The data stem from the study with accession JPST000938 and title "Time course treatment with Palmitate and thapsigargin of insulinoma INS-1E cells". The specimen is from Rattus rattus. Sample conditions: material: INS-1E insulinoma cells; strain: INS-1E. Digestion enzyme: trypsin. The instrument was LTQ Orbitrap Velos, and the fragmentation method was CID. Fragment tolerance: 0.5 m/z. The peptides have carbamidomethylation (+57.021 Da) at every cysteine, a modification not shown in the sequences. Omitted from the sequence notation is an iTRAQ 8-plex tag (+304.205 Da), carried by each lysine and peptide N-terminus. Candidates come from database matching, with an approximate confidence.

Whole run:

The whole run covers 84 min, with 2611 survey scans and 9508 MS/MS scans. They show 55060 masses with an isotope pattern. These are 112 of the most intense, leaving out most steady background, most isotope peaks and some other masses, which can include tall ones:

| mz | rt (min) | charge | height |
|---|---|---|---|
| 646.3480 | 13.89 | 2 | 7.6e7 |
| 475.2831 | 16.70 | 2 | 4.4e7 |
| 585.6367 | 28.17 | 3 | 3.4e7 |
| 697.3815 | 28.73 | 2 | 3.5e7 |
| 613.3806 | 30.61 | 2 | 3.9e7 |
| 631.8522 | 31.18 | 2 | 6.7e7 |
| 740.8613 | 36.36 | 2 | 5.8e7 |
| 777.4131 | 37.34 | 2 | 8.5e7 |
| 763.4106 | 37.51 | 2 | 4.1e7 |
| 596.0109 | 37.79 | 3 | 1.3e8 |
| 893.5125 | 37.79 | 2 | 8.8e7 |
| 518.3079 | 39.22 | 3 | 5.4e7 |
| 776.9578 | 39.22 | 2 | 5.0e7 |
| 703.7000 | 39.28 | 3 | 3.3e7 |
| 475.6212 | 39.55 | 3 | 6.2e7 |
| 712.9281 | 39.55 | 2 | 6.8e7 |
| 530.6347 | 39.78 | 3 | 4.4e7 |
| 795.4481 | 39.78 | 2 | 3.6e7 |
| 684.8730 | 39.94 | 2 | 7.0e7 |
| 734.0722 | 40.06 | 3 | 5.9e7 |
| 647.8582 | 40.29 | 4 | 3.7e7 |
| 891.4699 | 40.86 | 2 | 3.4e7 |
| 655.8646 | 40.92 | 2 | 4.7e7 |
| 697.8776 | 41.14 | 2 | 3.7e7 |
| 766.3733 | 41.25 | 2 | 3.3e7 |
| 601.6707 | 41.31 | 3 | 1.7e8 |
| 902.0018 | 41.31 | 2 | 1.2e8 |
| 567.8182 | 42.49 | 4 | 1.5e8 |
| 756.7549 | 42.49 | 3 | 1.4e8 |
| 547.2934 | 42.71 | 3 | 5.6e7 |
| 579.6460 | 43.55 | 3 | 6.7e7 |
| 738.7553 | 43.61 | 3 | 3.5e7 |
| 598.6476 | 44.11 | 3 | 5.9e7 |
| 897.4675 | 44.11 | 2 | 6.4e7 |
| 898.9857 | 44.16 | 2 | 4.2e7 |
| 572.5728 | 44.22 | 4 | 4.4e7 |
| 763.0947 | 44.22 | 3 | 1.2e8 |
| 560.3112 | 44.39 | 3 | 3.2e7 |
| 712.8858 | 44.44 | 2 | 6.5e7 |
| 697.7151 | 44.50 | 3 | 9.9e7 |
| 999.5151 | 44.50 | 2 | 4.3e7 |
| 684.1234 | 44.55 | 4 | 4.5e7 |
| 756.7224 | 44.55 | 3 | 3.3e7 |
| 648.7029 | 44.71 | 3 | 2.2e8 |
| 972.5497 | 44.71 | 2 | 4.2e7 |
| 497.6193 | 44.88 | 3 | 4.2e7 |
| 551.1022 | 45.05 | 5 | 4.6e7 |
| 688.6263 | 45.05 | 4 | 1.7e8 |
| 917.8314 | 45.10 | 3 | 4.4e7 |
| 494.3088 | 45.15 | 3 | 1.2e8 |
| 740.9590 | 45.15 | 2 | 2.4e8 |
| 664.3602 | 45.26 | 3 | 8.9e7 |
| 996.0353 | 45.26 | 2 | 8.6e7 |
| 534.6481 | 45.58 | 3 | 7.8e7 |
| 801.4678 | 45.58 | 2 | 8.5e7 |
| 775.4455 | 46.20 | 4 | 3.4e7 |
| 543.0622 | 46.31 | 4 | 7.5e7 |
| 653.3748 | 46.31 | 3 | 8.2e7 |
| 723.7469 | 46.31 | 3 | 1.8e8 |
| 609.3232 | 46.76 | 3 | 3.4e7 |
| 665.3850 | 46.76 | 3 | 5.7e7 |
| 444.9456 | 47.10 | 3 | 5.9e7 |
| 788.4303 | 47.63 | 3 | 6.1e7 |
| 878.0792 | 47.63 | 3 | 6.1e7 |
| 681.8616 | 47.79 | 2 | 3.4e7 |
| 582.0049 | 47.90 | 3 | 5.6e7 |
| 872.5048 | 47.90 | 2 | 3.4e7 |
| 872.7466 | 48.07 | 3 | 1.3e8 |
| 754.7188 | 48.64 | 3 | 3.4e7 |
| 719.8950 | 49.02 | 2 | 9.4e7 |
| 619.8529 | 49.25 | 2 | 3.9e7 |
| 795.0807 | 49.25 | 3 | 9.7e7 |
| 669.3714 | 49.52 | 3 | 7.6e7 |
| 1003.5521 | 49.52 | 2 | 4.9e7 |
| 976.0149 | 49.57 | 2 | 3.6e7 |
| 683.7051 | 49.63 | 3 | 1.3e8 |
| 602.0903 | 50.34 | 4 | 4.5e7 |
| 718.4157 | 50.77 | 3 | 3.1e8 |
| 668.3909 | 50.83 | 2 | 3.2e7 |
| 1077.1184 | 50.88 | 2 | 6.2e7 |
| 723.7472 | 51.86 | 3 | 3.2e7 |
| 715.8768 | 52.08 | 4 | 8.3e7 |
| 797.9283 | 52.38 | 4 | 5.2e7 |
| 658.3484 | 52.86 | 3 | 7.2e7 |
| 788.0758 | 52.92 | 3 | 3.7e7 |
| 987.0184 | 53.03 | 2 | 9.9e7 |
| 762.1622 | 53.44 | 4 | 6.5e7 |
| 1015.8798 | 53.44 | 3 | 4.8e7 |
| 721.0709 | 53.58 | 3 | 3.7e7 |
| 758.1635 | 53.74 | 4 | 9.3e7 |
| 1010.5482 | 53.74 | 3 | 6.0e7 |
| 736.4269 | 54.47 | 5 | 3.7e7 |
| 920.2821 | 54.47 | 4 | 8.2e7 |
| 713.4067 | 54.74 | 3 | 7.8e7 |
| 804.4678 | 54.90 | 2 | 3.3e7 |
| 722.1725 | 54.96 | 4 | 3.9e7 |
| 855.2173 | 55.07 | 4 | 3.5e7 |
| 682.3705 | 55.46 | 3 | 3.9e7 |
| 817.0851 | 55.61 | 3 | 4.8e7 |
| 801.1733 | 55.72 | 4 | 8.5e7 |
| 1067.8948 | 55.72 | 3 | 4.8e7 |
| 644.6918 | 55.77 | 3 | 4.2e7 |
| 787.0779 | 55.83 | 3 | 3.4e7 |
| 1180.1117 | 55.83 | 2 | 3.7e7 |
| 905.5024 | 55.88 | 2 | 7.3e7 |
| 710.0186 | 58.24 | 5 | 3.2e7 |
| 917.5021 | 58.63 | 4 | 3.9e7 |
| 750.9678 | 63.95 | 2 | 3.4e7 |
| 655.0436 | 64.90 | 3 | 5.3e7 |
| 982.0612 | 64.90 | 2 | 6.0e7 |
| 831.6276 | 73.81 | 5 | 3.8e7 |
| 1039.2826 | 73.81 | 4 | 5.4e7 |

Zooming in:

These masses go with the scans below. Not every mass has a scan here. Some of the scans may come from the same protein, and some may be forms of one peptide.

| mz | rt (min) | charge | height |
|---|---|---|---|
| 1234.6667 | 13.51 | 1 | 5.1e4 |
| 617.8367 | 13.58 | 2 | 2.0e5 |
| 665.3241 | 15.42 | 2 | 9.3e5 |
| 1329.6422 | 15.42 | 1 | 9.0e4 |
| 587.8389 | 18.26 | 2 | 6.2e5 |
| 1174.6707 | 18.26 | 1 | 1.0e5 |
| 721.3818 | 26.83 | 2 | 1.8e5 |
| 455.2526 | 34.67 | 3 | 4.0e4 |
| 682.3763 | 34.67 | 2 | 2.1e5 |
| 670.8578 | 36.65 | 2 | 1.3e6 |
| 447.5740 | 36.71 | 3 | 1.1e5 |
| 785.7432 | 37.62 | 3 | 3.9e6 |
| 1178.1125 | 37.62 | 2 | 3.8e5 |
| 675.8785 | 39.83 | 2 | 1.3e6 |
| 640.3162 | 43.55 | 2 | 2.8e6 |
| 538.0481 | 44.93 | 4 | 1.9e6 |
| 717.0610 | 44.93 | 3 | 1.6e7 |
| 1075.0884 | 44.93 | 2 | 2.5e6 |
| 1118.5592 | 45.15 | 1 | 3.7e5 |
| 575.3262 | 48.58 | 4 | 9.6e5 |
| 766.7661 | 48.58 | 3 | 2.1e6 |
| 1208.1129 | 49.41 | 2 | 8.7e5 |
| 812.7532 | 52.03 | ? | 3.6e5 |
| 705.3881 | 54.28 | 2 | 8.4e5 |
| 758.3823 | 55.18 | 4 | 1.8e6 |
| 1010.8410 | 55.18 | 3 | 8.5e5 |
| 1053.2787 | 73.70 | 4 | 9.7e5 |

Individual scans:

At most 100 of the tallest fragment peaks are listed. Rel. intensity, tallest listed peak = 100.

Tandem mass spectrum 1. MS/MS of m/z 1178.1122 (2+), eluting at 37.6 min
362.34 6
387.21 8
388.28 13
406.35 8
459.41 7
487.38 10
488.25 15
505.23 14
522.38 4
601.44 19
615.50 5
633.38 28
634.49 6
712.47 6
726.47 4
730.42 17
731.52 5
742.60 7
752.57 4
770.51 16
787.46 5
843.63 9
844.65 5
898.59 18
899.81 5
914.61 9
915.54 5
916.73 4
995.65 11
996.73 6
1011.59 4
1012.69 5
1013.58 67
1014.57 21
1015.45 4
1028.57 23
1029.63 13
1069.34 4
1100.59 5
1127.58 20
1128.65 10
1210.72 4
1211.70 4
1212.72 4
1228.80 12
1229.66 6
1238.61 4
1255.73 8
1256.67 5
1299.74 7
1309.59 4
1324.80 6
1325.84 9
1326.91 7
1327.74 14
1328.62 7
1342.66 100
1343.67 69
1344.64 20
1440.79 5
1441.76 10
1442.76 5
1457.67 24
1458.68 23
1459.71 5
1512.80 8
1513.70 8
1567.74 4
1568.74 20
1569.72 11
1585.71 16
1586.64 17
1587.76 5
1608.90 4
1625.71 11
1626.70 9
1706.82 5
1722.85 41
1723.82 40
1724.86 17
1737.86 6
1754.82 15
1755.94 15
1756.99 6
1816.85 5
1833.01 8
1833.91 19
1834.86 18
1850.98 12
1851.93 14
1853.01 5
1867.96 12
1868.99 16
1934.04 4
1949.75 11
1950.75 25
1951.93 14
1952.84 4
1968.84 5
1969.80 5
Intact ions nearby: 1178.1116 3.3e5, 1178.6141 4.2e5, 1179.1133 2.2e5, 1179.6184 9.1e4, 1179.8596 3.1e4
Putative peptide: TVQHQDSQVNALEITPDR
Confidence: 0.99
Runners-up: n/a
From: Target of rapamycin complex subunit LST8 (Mlst8, Q9Z2K5, Rattus norvegicus)
Interpreted peaks:
y3	387.21
b1	406.35
b2-H2O	487.38
y4	488.25
b2	505.23
y5	601.44
b3-H2O	615.50
b3	633.38
b3 isotope	634.49
y6	730.42
y6 isotope	731.52
a4	742.60
b4-H2O	752.57
b4	770.51
y7	843.63
y7 isotope	844.65
b5	898.59
y8	914.61
y8 isotope	915.54
b6-H2O	995.65
b6-H2O isotope	996.73
y9-NH3	1011.59
b6	1013.58
b6 isotope	1014.57
y9	1028.57
y9 isotope	1029.63
b7	1100.59
y10	1127.58
y10 isotope	1128.65
b8-H2O	1210.72
b8	1228.80
b8 isotope	1229.66
y11-NH3	1238.61
y11	1255.73
y11 isotope	1256.67
a9	1299.74
b9-H2O	1309.59
y12-H2O	1324.80
b9	1327.74
b9 isotope	1328.62
y12	1342.66
y12 isotope	1343.67
y13-NH3	1440.79
b10	1441.76
b10 isotope	1442.76
y13	1457.67
y13 isotope	1458.68
b11	1512.80
b11 isotope	1513.70
y14-H2O	1567.74
y14-NH3	1568.74
y14-NH3 isotope	1569.72
y14	1585.71
y14 isotope	1586.64
b12-NH3	1608.90
y15	1722.85
y15 isotope	1723.82
b13-NH3	1737.86
b13	1754.82
b13 isotope	1755.94
y16-NH3	1833.91
y16-NH3 isotope	1834.86
y16 or b14-NH3	1850.98
b14	1867.96
b14 isotope	1868.99

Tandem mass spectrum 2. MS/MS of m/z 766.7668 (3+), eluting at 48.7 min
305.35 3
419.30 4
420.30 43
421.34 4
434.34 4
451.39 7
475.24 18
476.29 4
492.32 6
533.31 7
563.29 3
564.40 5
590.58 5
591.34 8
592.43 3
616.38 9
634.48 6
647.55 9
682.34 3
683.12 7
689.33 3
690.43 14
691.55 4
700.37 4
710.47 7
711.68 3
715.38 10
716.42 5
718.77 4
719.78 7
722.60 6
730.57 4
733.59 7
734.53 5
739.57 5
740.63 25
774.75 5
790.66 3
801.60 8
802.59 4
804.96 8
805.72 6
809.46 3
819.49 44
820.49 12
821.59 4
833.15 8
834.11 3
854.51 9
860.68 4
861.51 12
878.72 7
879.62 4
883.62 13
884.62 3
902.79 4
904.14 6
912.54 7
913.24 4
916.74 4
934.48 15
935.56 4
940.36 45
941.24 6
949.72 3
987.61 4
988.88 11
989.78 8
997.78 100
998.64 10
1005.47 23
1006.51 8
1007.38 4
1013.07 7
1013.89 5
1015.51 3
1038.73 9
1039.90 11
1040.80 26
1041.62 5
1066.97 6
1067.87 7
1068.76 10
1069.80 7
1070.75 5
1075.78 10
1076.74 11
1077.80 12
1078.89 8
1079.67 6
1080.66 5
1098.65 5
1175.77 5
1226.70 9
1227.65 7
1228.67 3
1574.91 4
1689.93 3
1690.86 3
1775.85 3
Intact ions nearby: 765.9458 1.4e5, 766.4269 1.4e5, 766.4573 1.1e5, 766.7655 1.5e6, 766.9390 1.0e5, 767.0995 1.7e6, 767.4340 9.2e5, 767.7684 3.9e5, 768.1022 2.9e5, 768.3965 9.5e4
Putative peptide: DLTVQKADEVVW(diox)VR
Confidence: 0.90
Runners-up: n/a
From: Aspartate--tRNA ligase, cytoplasmic (Dars1, P15178, Rattus norvegicus)
Interpreted peaks:
b1	420.30
b1 isotope	421.34
y3-NH3	475.24
y3-NH3 isotope	476.29
y3	492.32
b2	533.31
y4	591.34
y4 isotope	592.43
b3-H2O	616.38
b3	634.48
b6++	647.55
b7++	683.12
y5	690.43
y5 isotope	691.55
b4-H2O	715.38
b4-H2O isotope	716.42
b4	733.59
b8++	740.63
b9++	804.96
y6	819.49
y6 isotope	820.49
y11++	833.15
b10++	854.51
b5	861.51
y12++	883.62
b11++	904.14
y7	934.48
y7 isotope	935.56
y13++	940.36
y8	1005.47
y8 isotope	1006.51
b12++	1013.07
b10-H2O	1689.93
b10-H2O isotope	1690.86

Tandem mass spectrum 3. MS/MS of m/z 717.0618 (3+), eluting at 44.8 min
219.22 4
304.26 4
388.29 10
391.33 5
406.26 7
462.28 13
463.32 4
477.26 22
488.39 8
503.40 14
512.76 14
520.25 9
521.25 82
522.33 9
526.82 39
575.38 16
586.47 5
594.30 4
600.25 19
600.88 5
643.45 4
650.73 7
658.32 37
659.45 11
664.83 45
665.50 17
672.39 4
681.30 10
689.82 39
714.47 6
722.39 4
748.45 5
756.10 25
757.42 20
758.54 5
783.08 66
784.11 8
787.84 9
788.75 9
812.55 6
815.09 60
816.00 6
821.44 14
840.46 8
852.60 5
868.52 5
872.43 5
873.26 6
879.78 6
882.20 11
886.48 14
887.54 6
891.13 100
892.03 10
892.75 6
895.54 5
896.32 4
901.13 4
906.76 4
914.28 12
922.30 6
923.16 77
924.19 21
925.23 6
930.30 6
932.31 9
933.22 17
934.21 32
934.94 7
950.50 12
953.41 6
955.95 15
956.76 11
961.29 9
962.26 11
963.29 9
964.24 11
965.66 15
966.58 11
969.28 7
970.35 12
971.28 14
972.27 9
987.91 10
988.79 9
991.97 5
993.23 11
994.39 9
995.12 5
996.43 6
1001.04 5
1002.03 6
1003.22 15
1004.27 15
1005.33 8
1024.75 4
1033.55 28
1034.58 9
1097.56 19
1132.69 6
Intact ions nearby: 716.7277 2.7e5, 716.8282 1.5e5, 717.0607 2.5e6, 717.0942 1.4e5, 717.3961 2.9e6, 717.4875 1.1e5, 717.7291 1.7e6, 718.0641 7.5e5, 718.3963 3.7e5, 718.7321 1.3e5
Putative peptide: TDKVFEVM(ox)LATDR
Confidence: 0.99
Runners-up: n/a
From: Protein-L-isoaspartate(D-aspartate) O-methyltransferase (Pcmt1, P22062, Rattus norvegicus)
Interpreted peaks:
y3	391.33
b1	406.26
y4	462.28
y4 isotope	463.32
b3++	477.26
b2	521.25
b2 isotope	522.33
b4++	526.82
y5	575.38
b6++	664.83
b7++	714.47
y6	722.39
b8++	787.84
y11++	815.09
y7	821.44
y12++	872.43
y8	950.50
y9	1097.56

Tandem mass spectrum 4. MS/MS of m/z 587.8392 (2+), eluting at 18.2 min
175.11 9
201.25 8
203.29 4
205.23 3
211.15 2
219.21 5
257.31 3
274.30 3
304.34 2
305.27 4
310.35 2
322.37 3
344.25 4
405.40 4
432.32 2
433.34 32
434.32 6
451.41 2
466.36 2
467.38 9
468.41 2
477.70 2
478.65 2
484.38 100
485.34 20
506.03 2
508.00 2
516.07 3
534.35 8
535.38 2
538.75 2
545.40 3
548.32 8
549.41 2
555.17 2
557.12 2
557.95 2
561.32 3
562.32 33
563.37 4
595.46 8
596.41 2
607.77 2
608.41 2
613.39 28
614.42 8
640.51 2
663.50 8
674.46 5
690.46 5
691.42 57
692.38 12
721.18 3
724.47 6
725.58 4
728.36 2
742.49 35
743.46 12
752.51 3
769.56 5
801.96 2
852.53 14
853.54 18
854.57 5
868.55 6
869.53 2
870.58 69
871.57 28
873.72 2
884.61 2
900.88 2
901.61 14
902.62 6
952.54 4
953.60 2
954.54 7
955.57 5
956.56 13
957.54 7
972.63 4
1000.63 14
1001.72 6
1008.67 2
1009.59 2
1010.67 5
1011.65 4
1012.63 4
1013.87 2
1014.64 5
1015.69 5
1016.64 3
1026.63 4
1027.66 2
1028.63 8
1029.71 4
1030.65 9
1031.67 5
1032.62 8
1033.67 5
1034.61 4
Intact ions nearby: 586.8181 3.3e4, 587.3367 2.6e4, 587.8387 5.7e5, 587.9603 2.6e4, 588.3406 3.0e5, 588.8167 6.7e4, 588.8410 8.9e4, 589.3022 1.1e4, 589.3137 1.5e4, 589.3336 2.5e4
Putative peptide: QEEPLVR
Confidence: 0.95
Runners-up: n/a
From: C3H1-type domain-containing protein (Zc3h11a, A0ABK0LL44, Rattus norvegicus)
Interpreted peaks:
y1	175.11
y2	274.30
a1	405.40
b1	433.34
b1 isotope	434.32
y4-NH3	467.38
y4-NH3 isotope	468.41
y4	484.38
y4 isotope	485.34
a2	534.35
b2-NH3	545.40
b2	562.32
b2 isotope	563.37
y5-H2O	595.46
y5	613.39
y5 isotope	614.42
a3	663.50
b3-NH3	674.46
b3	691.42
b3 isotope	692.38
y6-H2O	724.47
y6-H2O isotope	725.58
y6	742.49
y6 isotope	743.46
b5-NH3	884.61
b5	901.61
b5 isotope	902.62
a6	972.63
b6	1000.63
b6 isotope	1001.72

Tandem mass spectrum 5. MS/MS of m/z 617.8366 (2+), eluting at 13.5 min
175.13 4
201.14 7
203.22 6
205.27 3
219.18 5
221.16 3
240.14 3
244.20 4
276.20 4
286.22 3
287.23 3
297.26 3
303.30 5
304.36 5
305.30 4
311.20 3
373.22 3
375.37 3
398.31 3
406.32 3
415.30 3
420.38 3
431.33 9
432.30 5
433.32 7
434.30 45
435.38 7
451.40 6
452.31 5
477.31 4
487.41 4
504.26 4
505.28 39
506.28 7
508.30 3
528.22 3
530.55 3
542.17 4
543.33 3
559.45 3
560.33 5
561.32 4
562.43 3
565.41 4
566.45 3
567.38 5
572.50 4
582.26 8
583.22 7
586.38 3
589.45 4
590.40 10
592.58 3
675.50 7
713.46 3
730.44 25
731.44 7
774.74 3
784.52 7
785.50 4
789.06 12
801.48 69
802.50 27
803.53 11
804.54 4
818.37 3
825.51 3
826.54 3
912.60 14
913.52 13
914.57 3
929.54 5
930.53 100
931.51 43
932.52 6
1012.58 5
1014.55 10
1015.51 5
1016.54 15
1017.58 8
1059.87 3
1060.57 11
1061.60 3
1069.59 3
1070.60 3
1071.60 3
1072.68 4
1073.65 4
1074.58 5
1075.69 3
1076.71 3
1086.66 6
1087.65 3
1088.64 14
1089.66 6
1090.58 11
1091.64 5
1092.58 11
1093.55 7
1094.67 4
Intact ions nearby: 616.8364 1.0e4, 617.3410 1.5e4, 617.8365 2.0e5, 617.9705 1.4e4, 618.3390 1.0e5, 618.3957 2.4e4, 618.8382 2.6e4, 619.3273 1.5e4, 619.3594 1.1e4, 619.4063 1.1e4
Putative peptide: EALGQQER
Confidence: 0.98
Runners-up: n/a
From: 5-azacytidine induced gene 1 (Predicted), isoform CRA_a (Cep131, A6HLA8, Rattus norvegicus)
Interpreted peaks:
y1	175.13
y2-H2O	286.22
a1	406.32
y3	432.30
b1	434.30
b1 isotope	435.38
a2	477.31
b2-H2O	487.41
b2	505.28
b2 isotope	506.28
y4	560.33
a3	590.40
b4	675.50
y6	730.44
y6 isotope	731.44
y7	801.48
y7 isotope	802.50
b5	803.53
b5 isotope	804.54
b7	1060.57
b7 isotope	1061.60

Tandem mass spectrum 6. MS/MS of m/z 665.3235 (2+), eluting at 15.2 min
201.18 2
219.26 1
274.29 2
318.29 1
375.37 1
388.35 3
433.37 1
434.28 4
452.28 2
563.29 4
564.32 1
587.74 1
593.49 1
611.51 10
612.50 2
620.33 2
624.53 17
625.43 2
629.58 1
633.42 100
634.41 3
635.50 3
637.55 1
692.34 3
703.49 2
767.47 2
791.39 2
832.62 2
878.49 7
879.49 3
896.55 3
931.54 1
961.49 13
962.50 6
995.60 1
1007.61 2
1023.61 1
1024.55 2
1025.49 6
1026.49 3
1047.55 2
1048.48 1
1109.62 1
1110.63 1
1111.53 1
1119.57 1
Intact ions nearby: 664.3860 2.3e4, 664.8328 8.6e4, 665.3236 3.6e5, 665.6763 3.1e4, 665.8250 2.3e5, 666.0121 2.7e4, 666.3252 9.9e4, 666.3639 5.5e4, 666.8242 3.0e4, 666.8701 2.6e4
Putative peptide: M(ox)SVEEVCR
Confidence: 0.90
Runners-up: n/a
From: Sodium/potassium-transporting ATPase subunit alpha-3 (Atp1a3, P06687, Rattus norvegicus)
Interpreted peaks:
y3	434.28
b1	452.28
y4	563.29
y4 isotope	564.32
y5	692.34
b4	767.47
y6	791.39
b5	896.55

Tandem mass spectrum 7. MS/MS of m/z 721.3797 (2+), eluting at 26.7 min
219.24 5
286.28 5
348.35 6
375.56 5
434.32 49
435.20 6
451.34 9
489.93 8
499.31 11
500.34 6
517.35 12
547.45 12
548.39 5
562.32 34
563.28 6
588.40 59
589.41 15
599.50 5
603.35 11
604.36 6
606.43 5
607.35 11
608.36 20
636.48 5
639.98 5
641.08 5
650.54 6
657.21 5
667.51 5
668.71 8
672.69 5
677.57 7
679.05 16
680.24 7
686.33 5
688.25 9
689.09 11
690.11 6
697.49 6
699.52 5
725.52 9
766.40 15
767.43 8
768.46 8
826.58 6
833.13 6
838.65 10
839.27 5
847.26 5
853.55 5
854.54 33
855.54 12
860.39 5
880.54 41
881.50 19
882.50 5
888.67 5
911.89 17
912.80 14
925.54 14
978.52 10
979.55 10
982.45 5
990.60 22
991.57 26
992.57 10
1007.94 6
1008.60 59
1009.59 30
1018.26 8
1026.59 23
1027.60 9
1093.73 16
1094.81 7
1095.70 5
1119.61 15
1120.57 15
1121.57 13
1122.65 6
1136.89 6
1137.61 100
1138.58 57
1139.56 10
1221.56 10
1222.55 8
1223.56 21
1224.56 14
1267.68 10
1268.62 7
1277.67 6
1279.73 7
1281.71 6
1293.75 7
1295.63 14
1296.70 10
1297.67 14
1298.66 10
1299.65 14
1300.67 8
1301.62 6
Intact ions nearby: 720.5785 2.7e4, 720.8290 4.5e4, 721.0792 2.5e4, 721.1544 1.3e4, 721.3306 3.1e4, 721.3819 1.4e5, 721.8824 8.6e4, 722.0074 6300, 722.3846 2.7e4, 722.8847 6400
Putative peptide: EQYEATIQR
Confidence: 0.99
Runners-up: n/a
From: 5-azacytidine induced gene 1 (Predicted), isoform CRA_a (Cep131, A6HLA8, Rattus norvegicus)
Interpreted peaks:
y2-NH3	286.28
b1	434.32
b1 isotope	435.20
y4	517.35
b2	562.32
b2 isotope	563.28
y5	588.40
y5 isotope	589.41
a3	697.49
y6-H2O	699.52
b3	725.52
b4	854.54
b4 isotope	855.54
y7	880.54
y7 isotope	881.50
b5	925.54
y8-H2O	990.60
y8-NH3	991.57
y8-NH3 isotope	992.57
y8	1008.60
y8 isotope	1009.59
b6	1026.59
b6 isotope	1027.60
b8	1267.68
b8 isotope	1268.62

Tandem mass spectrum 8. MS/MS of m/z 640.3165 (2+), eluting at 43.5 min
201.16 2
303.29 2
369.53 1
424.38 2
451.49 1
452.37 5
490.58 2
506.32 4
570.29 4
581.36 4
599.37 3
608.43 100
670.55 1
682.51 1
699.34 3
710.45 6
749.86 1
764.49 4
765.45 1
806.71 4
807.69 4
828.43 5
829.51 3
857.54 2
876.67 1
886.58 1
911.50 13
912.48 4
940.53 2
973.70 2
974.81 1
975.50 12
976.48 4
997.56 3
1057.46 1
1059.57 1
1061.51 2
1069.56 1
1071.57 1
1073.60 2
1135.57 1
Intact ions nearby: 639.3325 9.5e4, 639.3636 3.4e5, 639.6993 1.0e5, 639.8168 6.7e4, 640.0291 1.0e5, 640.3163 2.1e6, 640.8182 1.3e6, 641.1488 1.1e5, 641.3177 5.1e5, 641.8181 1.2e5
Putative peptide: FEEFM(ox)TR
Confidence: 0.90
Runners-up: n/a
From: Neurofibromin 1 (Nf1, A0A0G2JWL3, Rattus norvegicus)
Interpreted peaks:
b1	452.37
y4	570.29
b2	581.36
y5	699.34
b3	710.45
y6	828.43
b4	857.54

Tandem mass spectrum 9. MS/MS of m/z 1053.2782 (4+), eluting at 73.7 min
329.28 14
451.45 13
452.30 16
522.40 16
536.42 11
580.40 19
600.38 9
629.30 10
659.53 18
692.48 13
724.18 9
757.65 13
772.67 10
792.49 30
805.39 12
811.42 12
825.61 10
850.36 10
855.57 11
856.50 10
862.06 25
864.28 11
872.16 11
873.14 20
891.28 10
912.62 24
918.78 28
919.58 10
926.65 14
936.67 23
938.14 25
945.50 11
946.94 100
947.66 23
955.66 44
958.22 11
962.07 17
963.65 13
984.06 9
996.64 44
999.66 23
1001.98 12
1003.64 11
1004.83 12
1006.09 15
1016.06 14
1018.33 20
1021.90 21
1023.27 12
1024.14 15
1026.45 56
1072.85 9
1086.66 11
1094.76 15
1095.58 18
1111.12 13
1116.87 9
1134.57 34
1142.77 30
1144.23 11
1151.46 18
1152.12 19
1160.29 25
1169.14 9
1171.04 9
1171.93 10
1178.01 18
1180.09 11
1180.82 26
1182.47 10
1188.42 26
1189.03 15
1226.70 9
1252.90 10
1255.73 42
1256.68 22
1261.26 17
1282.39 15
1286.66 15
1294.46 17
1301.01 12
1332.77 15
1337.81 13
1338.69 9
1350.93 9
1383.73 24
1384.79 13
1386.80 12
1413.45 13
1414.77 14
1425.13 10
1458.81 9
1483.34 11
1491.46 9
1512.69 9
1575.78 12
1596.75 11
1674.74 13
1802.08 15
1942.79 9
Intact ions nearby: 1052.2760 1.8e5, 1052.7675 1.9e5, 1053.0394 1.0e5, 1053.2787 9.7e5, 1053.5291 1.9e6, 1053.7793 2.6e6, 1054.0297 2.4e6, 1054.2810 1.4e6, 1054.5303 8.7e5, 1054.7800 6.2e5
Putative peptide: no peptide assigned

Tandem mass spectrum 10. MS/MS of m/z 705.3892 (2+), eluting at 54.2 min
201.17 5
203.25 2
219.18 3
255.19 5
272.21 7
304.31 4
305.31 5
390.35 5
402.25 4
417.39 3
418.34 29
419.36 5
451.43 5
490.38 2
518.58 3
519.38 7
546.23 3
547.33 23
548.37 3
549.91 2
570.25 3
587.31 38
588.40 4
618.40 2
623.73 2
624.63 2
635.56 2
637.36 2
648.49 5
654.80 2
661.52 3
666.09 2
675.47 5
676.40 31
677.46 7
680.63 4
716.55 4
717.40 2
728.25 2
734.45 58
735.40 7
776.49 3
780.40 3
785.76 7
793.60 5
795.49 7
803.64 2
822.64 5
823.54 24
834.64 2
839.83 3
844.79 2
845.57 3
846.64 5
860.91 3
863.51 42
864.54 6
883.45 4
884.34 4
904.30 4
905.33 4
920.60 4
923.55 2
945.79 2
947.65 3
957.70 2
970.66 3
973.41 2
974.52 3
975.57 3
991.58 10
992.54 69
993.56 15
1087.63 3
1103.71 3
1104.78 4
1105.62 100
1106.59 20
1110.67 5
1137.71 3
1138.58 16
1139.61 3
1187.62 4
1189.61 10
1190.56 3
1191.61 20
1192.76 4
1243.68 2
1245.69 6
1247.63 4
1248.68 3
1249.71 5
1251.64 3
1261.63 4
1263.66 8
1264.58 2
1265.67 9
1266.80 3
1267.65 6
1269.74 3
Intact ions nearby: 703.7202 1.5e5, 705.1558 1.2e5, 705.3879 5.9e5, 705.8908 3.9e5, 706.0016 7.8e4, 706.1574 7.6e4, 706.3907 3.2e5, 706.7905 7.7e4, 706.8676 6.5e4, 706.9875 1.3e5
Putative peptide: LEEFPAFPR
Confidence: 0.99
Runners-up: n/a
From: Sorting nexin-15 (Snx15, Q4V896, Rattus norvegicus)
Interpreted peaks:
y2-NH3	255.19
y2	272.21
a1	390.35
y3-NH3	402.25
b1	418.34
y4	490.38
a2	519.38
b2	547.33
b2 isotope	548.37
y5	587.31
y5 isotope	588.40
a3	648.49
b3	676.40
b3 isotope	677.46
y6	734.45
y6 isotope	735.40
b4	823.54
y7-H2O	845.57
y7	863.51
y7 isotope	864.54
b5	920.60
b6	991.58
y8	992.54
y8 isotope	993.56
a7	1110.67
b7	1138.58
b7 isotope	1139.61

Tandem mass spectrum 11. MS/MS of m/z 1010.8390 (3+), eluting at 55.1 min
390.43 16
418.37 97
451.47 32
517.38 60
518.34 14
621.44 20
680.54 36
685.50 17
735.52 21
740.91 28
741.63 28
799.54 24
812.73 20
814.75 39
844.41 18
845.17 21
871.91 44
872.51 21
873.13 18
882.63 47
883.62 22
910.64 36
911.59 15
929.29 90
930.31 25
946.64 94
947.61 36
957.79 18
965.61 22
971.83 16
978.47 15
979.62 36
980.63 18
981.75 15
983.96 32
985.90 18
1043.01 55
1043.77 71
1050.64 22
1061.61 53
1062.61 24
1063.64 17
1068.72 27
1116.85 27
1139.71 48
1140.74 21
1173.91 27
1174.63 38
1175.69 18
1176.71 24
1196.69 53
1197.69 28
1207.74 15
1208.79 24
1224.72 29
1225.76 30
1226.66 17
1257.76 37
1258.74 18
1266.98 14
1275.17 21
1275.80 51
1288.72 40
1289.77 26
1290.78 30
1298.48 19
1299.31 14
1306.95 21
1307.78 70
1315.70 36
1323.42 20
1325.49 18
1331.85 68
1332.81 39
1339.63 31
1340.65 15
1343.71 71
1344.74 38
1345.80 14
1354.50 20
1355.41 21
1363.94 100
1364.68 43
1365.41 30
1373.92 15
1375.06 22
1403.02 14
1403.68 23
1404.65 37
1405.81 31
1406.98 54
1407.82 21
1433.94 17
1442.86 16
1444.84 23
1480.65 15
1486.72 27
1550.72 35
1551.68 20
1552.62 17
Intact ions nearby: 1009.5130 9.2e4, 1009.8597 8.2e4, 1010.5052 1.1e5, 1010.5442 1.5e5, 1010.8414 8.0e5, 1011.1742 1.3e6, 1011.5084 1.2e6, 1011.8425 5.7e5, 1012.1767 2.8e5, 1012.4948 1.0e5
Putative peptide: IVYTESAAGFHFDNLDFNSM(ox)K
Confidence: 0.99
Runners-up: n/a
From: Protein mono-ADP-ribosyltransferase PARP12 (Parp12, A6IET7, Rattus norvegicus)
Interpreted peaks:
a1	390.43
b1	418.37
y1	451.47
b2	517.38
b2 isotope	518.34
b3	680.54
y3	685.50
b11++	740.91
y4	799.54
b12++	814.75
y11++	844.41
b13++ or y20+++	871.91
b5	910.64
b5 isotope	911.59
b14++	929.29
y5 or y13++	946.64
b6-H2O	979.62
b6-H2O isotope	980.63
b15++	985.90
b16++	1043.01
b7-H2O	1050.64
y6	1061.61
y6 isotope	1062.61
b7	1068.72
b8	1139.71
b8 isotope	1140.74
b18++	1173.91
y7	1174.63
y7 isotope	1175.69
b9	1196.69
b9 isotope	1197.69
y19++	1257.76
y8	1288.72
y8 isotope	1289.77
b20++	1290.78
b10	1343.71
b10 isotope	1344.74
y9	1403.68
y10	1550.72
y10 isotope	1551.68

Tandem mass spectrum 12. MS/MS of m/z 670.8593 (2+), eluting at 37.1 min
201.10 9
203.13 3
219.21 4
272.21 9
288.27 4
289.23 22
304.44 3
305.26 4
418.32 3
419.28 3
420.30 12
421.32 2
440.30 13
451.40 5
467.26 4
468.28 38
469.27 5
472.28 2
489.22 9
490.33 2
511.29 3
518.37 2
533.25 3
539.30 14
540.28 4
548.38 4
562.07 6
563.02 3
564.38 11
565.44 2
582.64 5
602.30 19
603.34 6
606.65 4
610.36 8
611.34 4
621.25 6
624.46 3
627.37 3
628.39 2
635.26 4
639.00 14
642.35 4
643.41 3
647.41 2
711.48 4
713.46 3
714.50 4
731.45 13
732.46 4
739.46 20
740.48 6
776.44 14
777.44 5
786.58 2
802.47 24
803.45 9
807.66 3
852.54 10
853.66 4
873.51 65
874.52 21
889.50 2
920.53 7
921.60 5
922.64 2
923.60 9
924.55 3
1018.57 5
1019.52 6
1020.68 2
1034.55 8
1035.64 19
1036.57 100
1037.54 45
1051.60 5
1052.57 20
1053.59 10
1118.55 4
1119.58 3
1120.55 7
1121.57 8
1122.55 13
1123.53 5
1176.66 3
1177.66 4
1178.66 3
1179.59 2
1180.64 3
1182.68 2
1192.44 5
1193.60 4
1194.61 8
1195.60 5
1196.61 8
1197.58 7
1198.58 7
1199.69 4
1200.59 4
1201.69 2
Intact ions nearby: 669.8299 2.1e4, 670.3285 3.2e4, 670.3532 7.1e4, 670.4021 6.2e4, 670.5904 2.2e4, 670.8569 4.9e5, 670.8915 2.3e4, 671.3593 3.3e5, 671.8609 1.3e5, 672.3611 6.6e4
Putative peptide: YAAEIAENR
Confidence: 0.99
Runners-up: n/a
From: protein-tyrosine-phosphatase (Ptprj, A0A0G2JXZ9, Rattus norvegicus)
Interpreted peaks:
y2-NH3	272.21
y2	289.23
y3	418.32
a1	440.30
b1	468.28
b1 isotope	469.27
y4-NH3	472.28
y4	489.22
y4 isotope	490.33
a2	511.29
b2	539.30
b2 isotope	540.28
y5	602.30
y5 isotope	603.34
b3	610.36
b3 isotope	611.34
a4	711.48
y6-H2O	713.46
y6	731.45
y6 isotope	732.46
b4	739.46
b4 isotope	740.48
y7	802.47
y7 isotope	803.45
b5	852.54
b5 isotope	853.66
y8	873.51
y8 isotope	874.52
b6	923.60
b6 isotope	924.55
b7-H2O	1034.55
b7	1052.57
b7 isotope	1053.59

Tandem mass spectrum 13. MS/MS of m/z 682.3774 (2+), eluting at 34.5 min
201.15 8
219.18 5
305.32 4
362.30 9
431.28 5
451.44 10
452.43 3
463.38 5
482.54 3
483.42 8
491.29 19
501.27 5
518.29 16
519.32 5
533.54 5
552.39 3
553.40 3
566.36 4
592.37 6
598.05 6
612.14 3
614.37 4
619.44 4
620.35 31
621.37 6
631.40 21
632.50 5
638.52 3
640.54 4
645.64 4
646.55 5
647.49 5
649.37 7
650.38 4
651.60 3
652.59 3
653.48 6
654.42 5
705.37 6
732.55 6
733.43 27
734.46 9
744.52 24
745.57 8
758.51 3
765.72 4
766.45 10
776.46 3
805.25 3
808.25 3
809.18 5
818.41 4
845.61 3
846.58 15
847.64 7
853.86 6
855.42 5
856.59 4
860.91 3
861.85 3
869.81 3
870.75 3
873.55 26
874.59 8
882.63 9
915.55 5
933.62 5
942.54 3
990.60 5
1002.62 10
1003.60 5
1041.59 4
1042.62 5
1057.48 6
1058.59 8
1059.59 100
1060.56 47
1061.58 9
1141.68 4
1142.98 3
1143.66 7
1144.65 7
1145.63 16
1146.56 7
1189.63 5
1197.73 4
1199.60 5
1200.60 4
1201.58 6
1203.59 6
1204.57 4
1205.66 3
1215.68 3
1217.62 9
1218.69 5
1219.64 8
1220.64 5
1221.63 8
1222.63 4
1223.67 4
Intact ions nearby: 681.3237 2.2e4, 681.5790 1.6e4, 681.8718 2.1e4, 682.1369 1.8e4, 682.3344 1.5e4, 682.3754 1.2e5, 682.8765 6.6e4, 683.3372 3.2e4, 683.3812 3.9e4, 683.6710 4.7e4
Putative peptide: GEEILSGAQR
Confidence: 0.99
Runners-up: n/a
From: Aspartate--tRNA ligase, cytoplasmic (Dars1, P15178, Rattus norvegicus)
Interpreted peaks:
b1	362.30
y4	431.28
a2	463.38
b2	491.29
y5-NH3	501.27
y5	518.29
y5 isotope	519.32
a3	592.37
y6-NH3	614.37
b3	620.35
b3 isotope	621.37
y6	631.40
y6 isotope	632.50
a4	705.37
b4	733.43
b4 isotope	734.46
y7	744.52
y7 isotope	745.57
b5	846.58
b5 isotope	847.64
y8	873.55
y8 isotope	874.59
b6-H2O	915.55
b6	933.62
b7	990.60
y9	1002.62
y9 isotope	1003.60
b9	1189.63

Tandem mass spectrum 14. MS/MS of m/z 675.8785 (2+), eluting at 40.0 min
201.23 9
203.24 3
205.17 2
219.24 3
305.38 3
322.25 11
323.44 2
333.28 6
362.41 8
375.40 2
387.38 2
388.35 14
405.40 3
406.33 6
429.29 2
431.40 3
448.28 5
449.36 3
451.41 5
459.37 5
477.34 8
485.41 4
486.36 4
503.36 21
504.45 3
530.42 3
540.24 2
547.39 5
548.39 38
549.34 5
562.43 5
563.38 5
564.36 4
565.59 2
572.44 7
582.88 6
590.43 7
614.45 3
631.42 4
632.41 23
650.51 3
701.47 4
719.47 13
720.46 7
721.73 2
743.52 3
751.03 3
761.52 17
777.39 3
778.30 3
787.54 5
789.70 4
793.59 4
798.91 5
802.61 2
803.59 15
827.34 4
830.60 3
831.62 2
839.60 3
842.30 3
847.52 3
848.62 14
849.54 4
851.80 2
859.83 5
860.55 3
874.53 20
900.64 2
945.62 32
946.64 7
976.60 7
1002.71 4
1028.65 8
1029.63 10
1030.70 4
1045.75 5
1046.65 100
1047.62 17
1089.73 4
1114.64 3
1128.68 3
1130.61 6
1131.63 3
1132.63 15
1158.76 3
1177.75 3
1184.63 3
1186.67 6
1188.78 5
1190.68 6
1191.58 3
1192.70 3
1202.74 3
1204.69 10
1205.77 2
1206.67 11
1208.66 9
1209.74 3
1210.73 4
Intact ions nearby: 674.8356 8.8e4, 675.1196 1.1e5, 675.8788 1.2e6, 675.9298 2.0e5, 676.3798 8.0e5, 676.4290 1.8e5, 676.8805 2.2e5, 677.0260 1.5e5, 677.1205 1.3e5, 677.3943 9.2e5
Putative peptide: TALEEQLSR
Confidence: 0.99
Runners-up: n/a
From: Unconventional myosin-XVIIIa (Myo18a, D3ZFD0, Rattus norvegicus)
Interpreted peaks:
y3	375.40
b1	406.33
b2-H2O	459.37
b2	477.34
y4-H2O	485.41
y4	503.36
y4 isotope	504.45
a3	562.43
b3-H2O	572.44
b3	590.43
y5-H2O	614.45
y5	632.41
b4-H2O	701.47
b4	719.47
b4 isotope	720.46
y6-H2O	743.52
y6	761.52
b5-H2O	830.60
b5	848.62
b5 isotope	849.54
y7	874.53
y8	945.62
y8 isotope	946.64
b6	976.60
b7	1089.73
b8-H2O	1158.76

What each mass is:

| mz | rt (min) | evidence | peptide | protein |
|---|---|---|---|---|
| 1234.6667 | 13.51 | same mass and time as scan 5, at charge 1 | EALGQQER | Cep131 |
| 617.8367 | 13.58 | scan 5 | EALGQQER | Cep131 |
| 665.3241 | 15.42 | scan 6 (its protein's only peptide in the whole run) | M(ox)SVEEVCR | Atp1a3 (rests on one peptide) |
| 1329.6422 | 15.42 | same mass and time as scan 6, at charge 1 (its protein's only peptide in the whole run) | M(ox)SVEEVCR | Atp1a3 (rests on one peptide) |
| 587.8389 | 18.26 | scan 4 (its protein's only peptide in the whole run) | QEEPLVR | Zc3h11a (rests on one peptide) |
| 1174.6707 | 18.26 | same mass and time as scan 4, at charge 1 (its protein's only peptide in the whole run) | QEEPLVR | Zc3h11a (rests on one peptide) |
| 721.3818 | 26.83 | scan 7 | EQYEATIQR | Cep131 |
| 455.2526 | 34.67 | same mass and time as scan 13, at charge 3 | GEEILSGAQR | Dars1 |
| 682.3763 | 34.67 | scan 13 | GEEILSGAQR | Dars1 |
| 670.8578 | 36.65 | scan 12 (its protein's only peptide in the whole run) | YAAEIAENR | Ptprj (rests on one peptide) |
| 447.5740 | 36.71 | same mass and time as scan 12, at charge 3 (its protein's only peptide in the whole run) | YAAEIAENR | Ptprj (rests on one peptide) |
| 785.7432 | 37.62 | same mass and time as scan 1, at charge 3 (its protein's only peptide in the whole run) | TVQHQDSQVNALEITPDR | Mlst8 (rests on one peptide) |
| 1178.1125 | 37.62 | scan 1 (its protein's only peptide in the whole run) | TVQHQDSQVNALEITPDR | Mlst8 (rests on one peptide) |
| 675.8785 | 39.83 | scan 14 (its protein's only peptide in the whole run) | TALEEQLSR | Myo18a (rests on one peptide) |
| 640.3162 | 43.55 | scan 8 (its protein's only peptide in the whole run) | FEEFM(ox)TR | Nf1 (rests on one peptide) |
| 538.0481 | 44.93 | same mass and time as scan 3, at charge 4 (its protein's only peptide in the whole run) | TDKVFEVM(ox)LATDR | Pcmt1 (rests on one peptide) |
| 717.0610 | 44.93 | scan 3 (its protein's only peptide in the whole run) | TDKVFEVM(ox)LATDR | Pcmt1 (rests on one peptide) |
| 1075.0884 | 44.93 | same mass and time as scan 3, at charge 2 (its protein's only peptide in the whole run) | TDKVFEVM(ox)LATDR | Pcmt1 (rests on one peptide) |
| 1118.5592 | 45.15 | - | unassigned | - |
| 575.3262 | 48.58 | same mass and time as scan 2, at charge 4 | DLTVQKADEVVW(diox)VR | Dars1 |
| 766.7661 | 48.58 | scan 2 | DLTVQKADEVVW(diox)VR | Dars1 |
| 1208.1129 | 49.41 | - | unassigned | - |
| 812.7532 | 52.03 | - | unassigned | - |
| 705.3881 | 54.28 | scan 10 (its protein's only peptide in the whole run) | LEEFPAFPR | Snx15 (rests on one peptide) |
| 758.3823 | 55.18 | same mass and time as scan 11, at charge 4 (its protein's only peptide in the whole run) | IVYTESAAGFHFDNLDFNSM(ox)K | Parp12 (rests on one peptide) |
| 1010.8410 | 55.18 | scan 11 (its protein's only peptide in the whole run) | IVYTESAAGFHFDNLDFNSM(ox)K | Parp12 (rests on one peptide) |
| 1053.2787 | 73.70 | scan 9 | unassigned | - |

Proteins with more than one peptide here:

- Scans 2 and 13: 2 peptides of Aspartate--tRNA ligase, cytoplasmic (Dars1, P15178, Rattus norvegicus). These scans cover residues 50-63 and 422-431 of its 501 residues.
- Scans 5 and 7: 2 peptides of 5-azacytidine induced gene 1 (Predicted), isoform CRA_a (Cep131, A6HLA8, Rattus norvegicus). These scans cover residues 607-615 and 750-757 of its 1069 residues.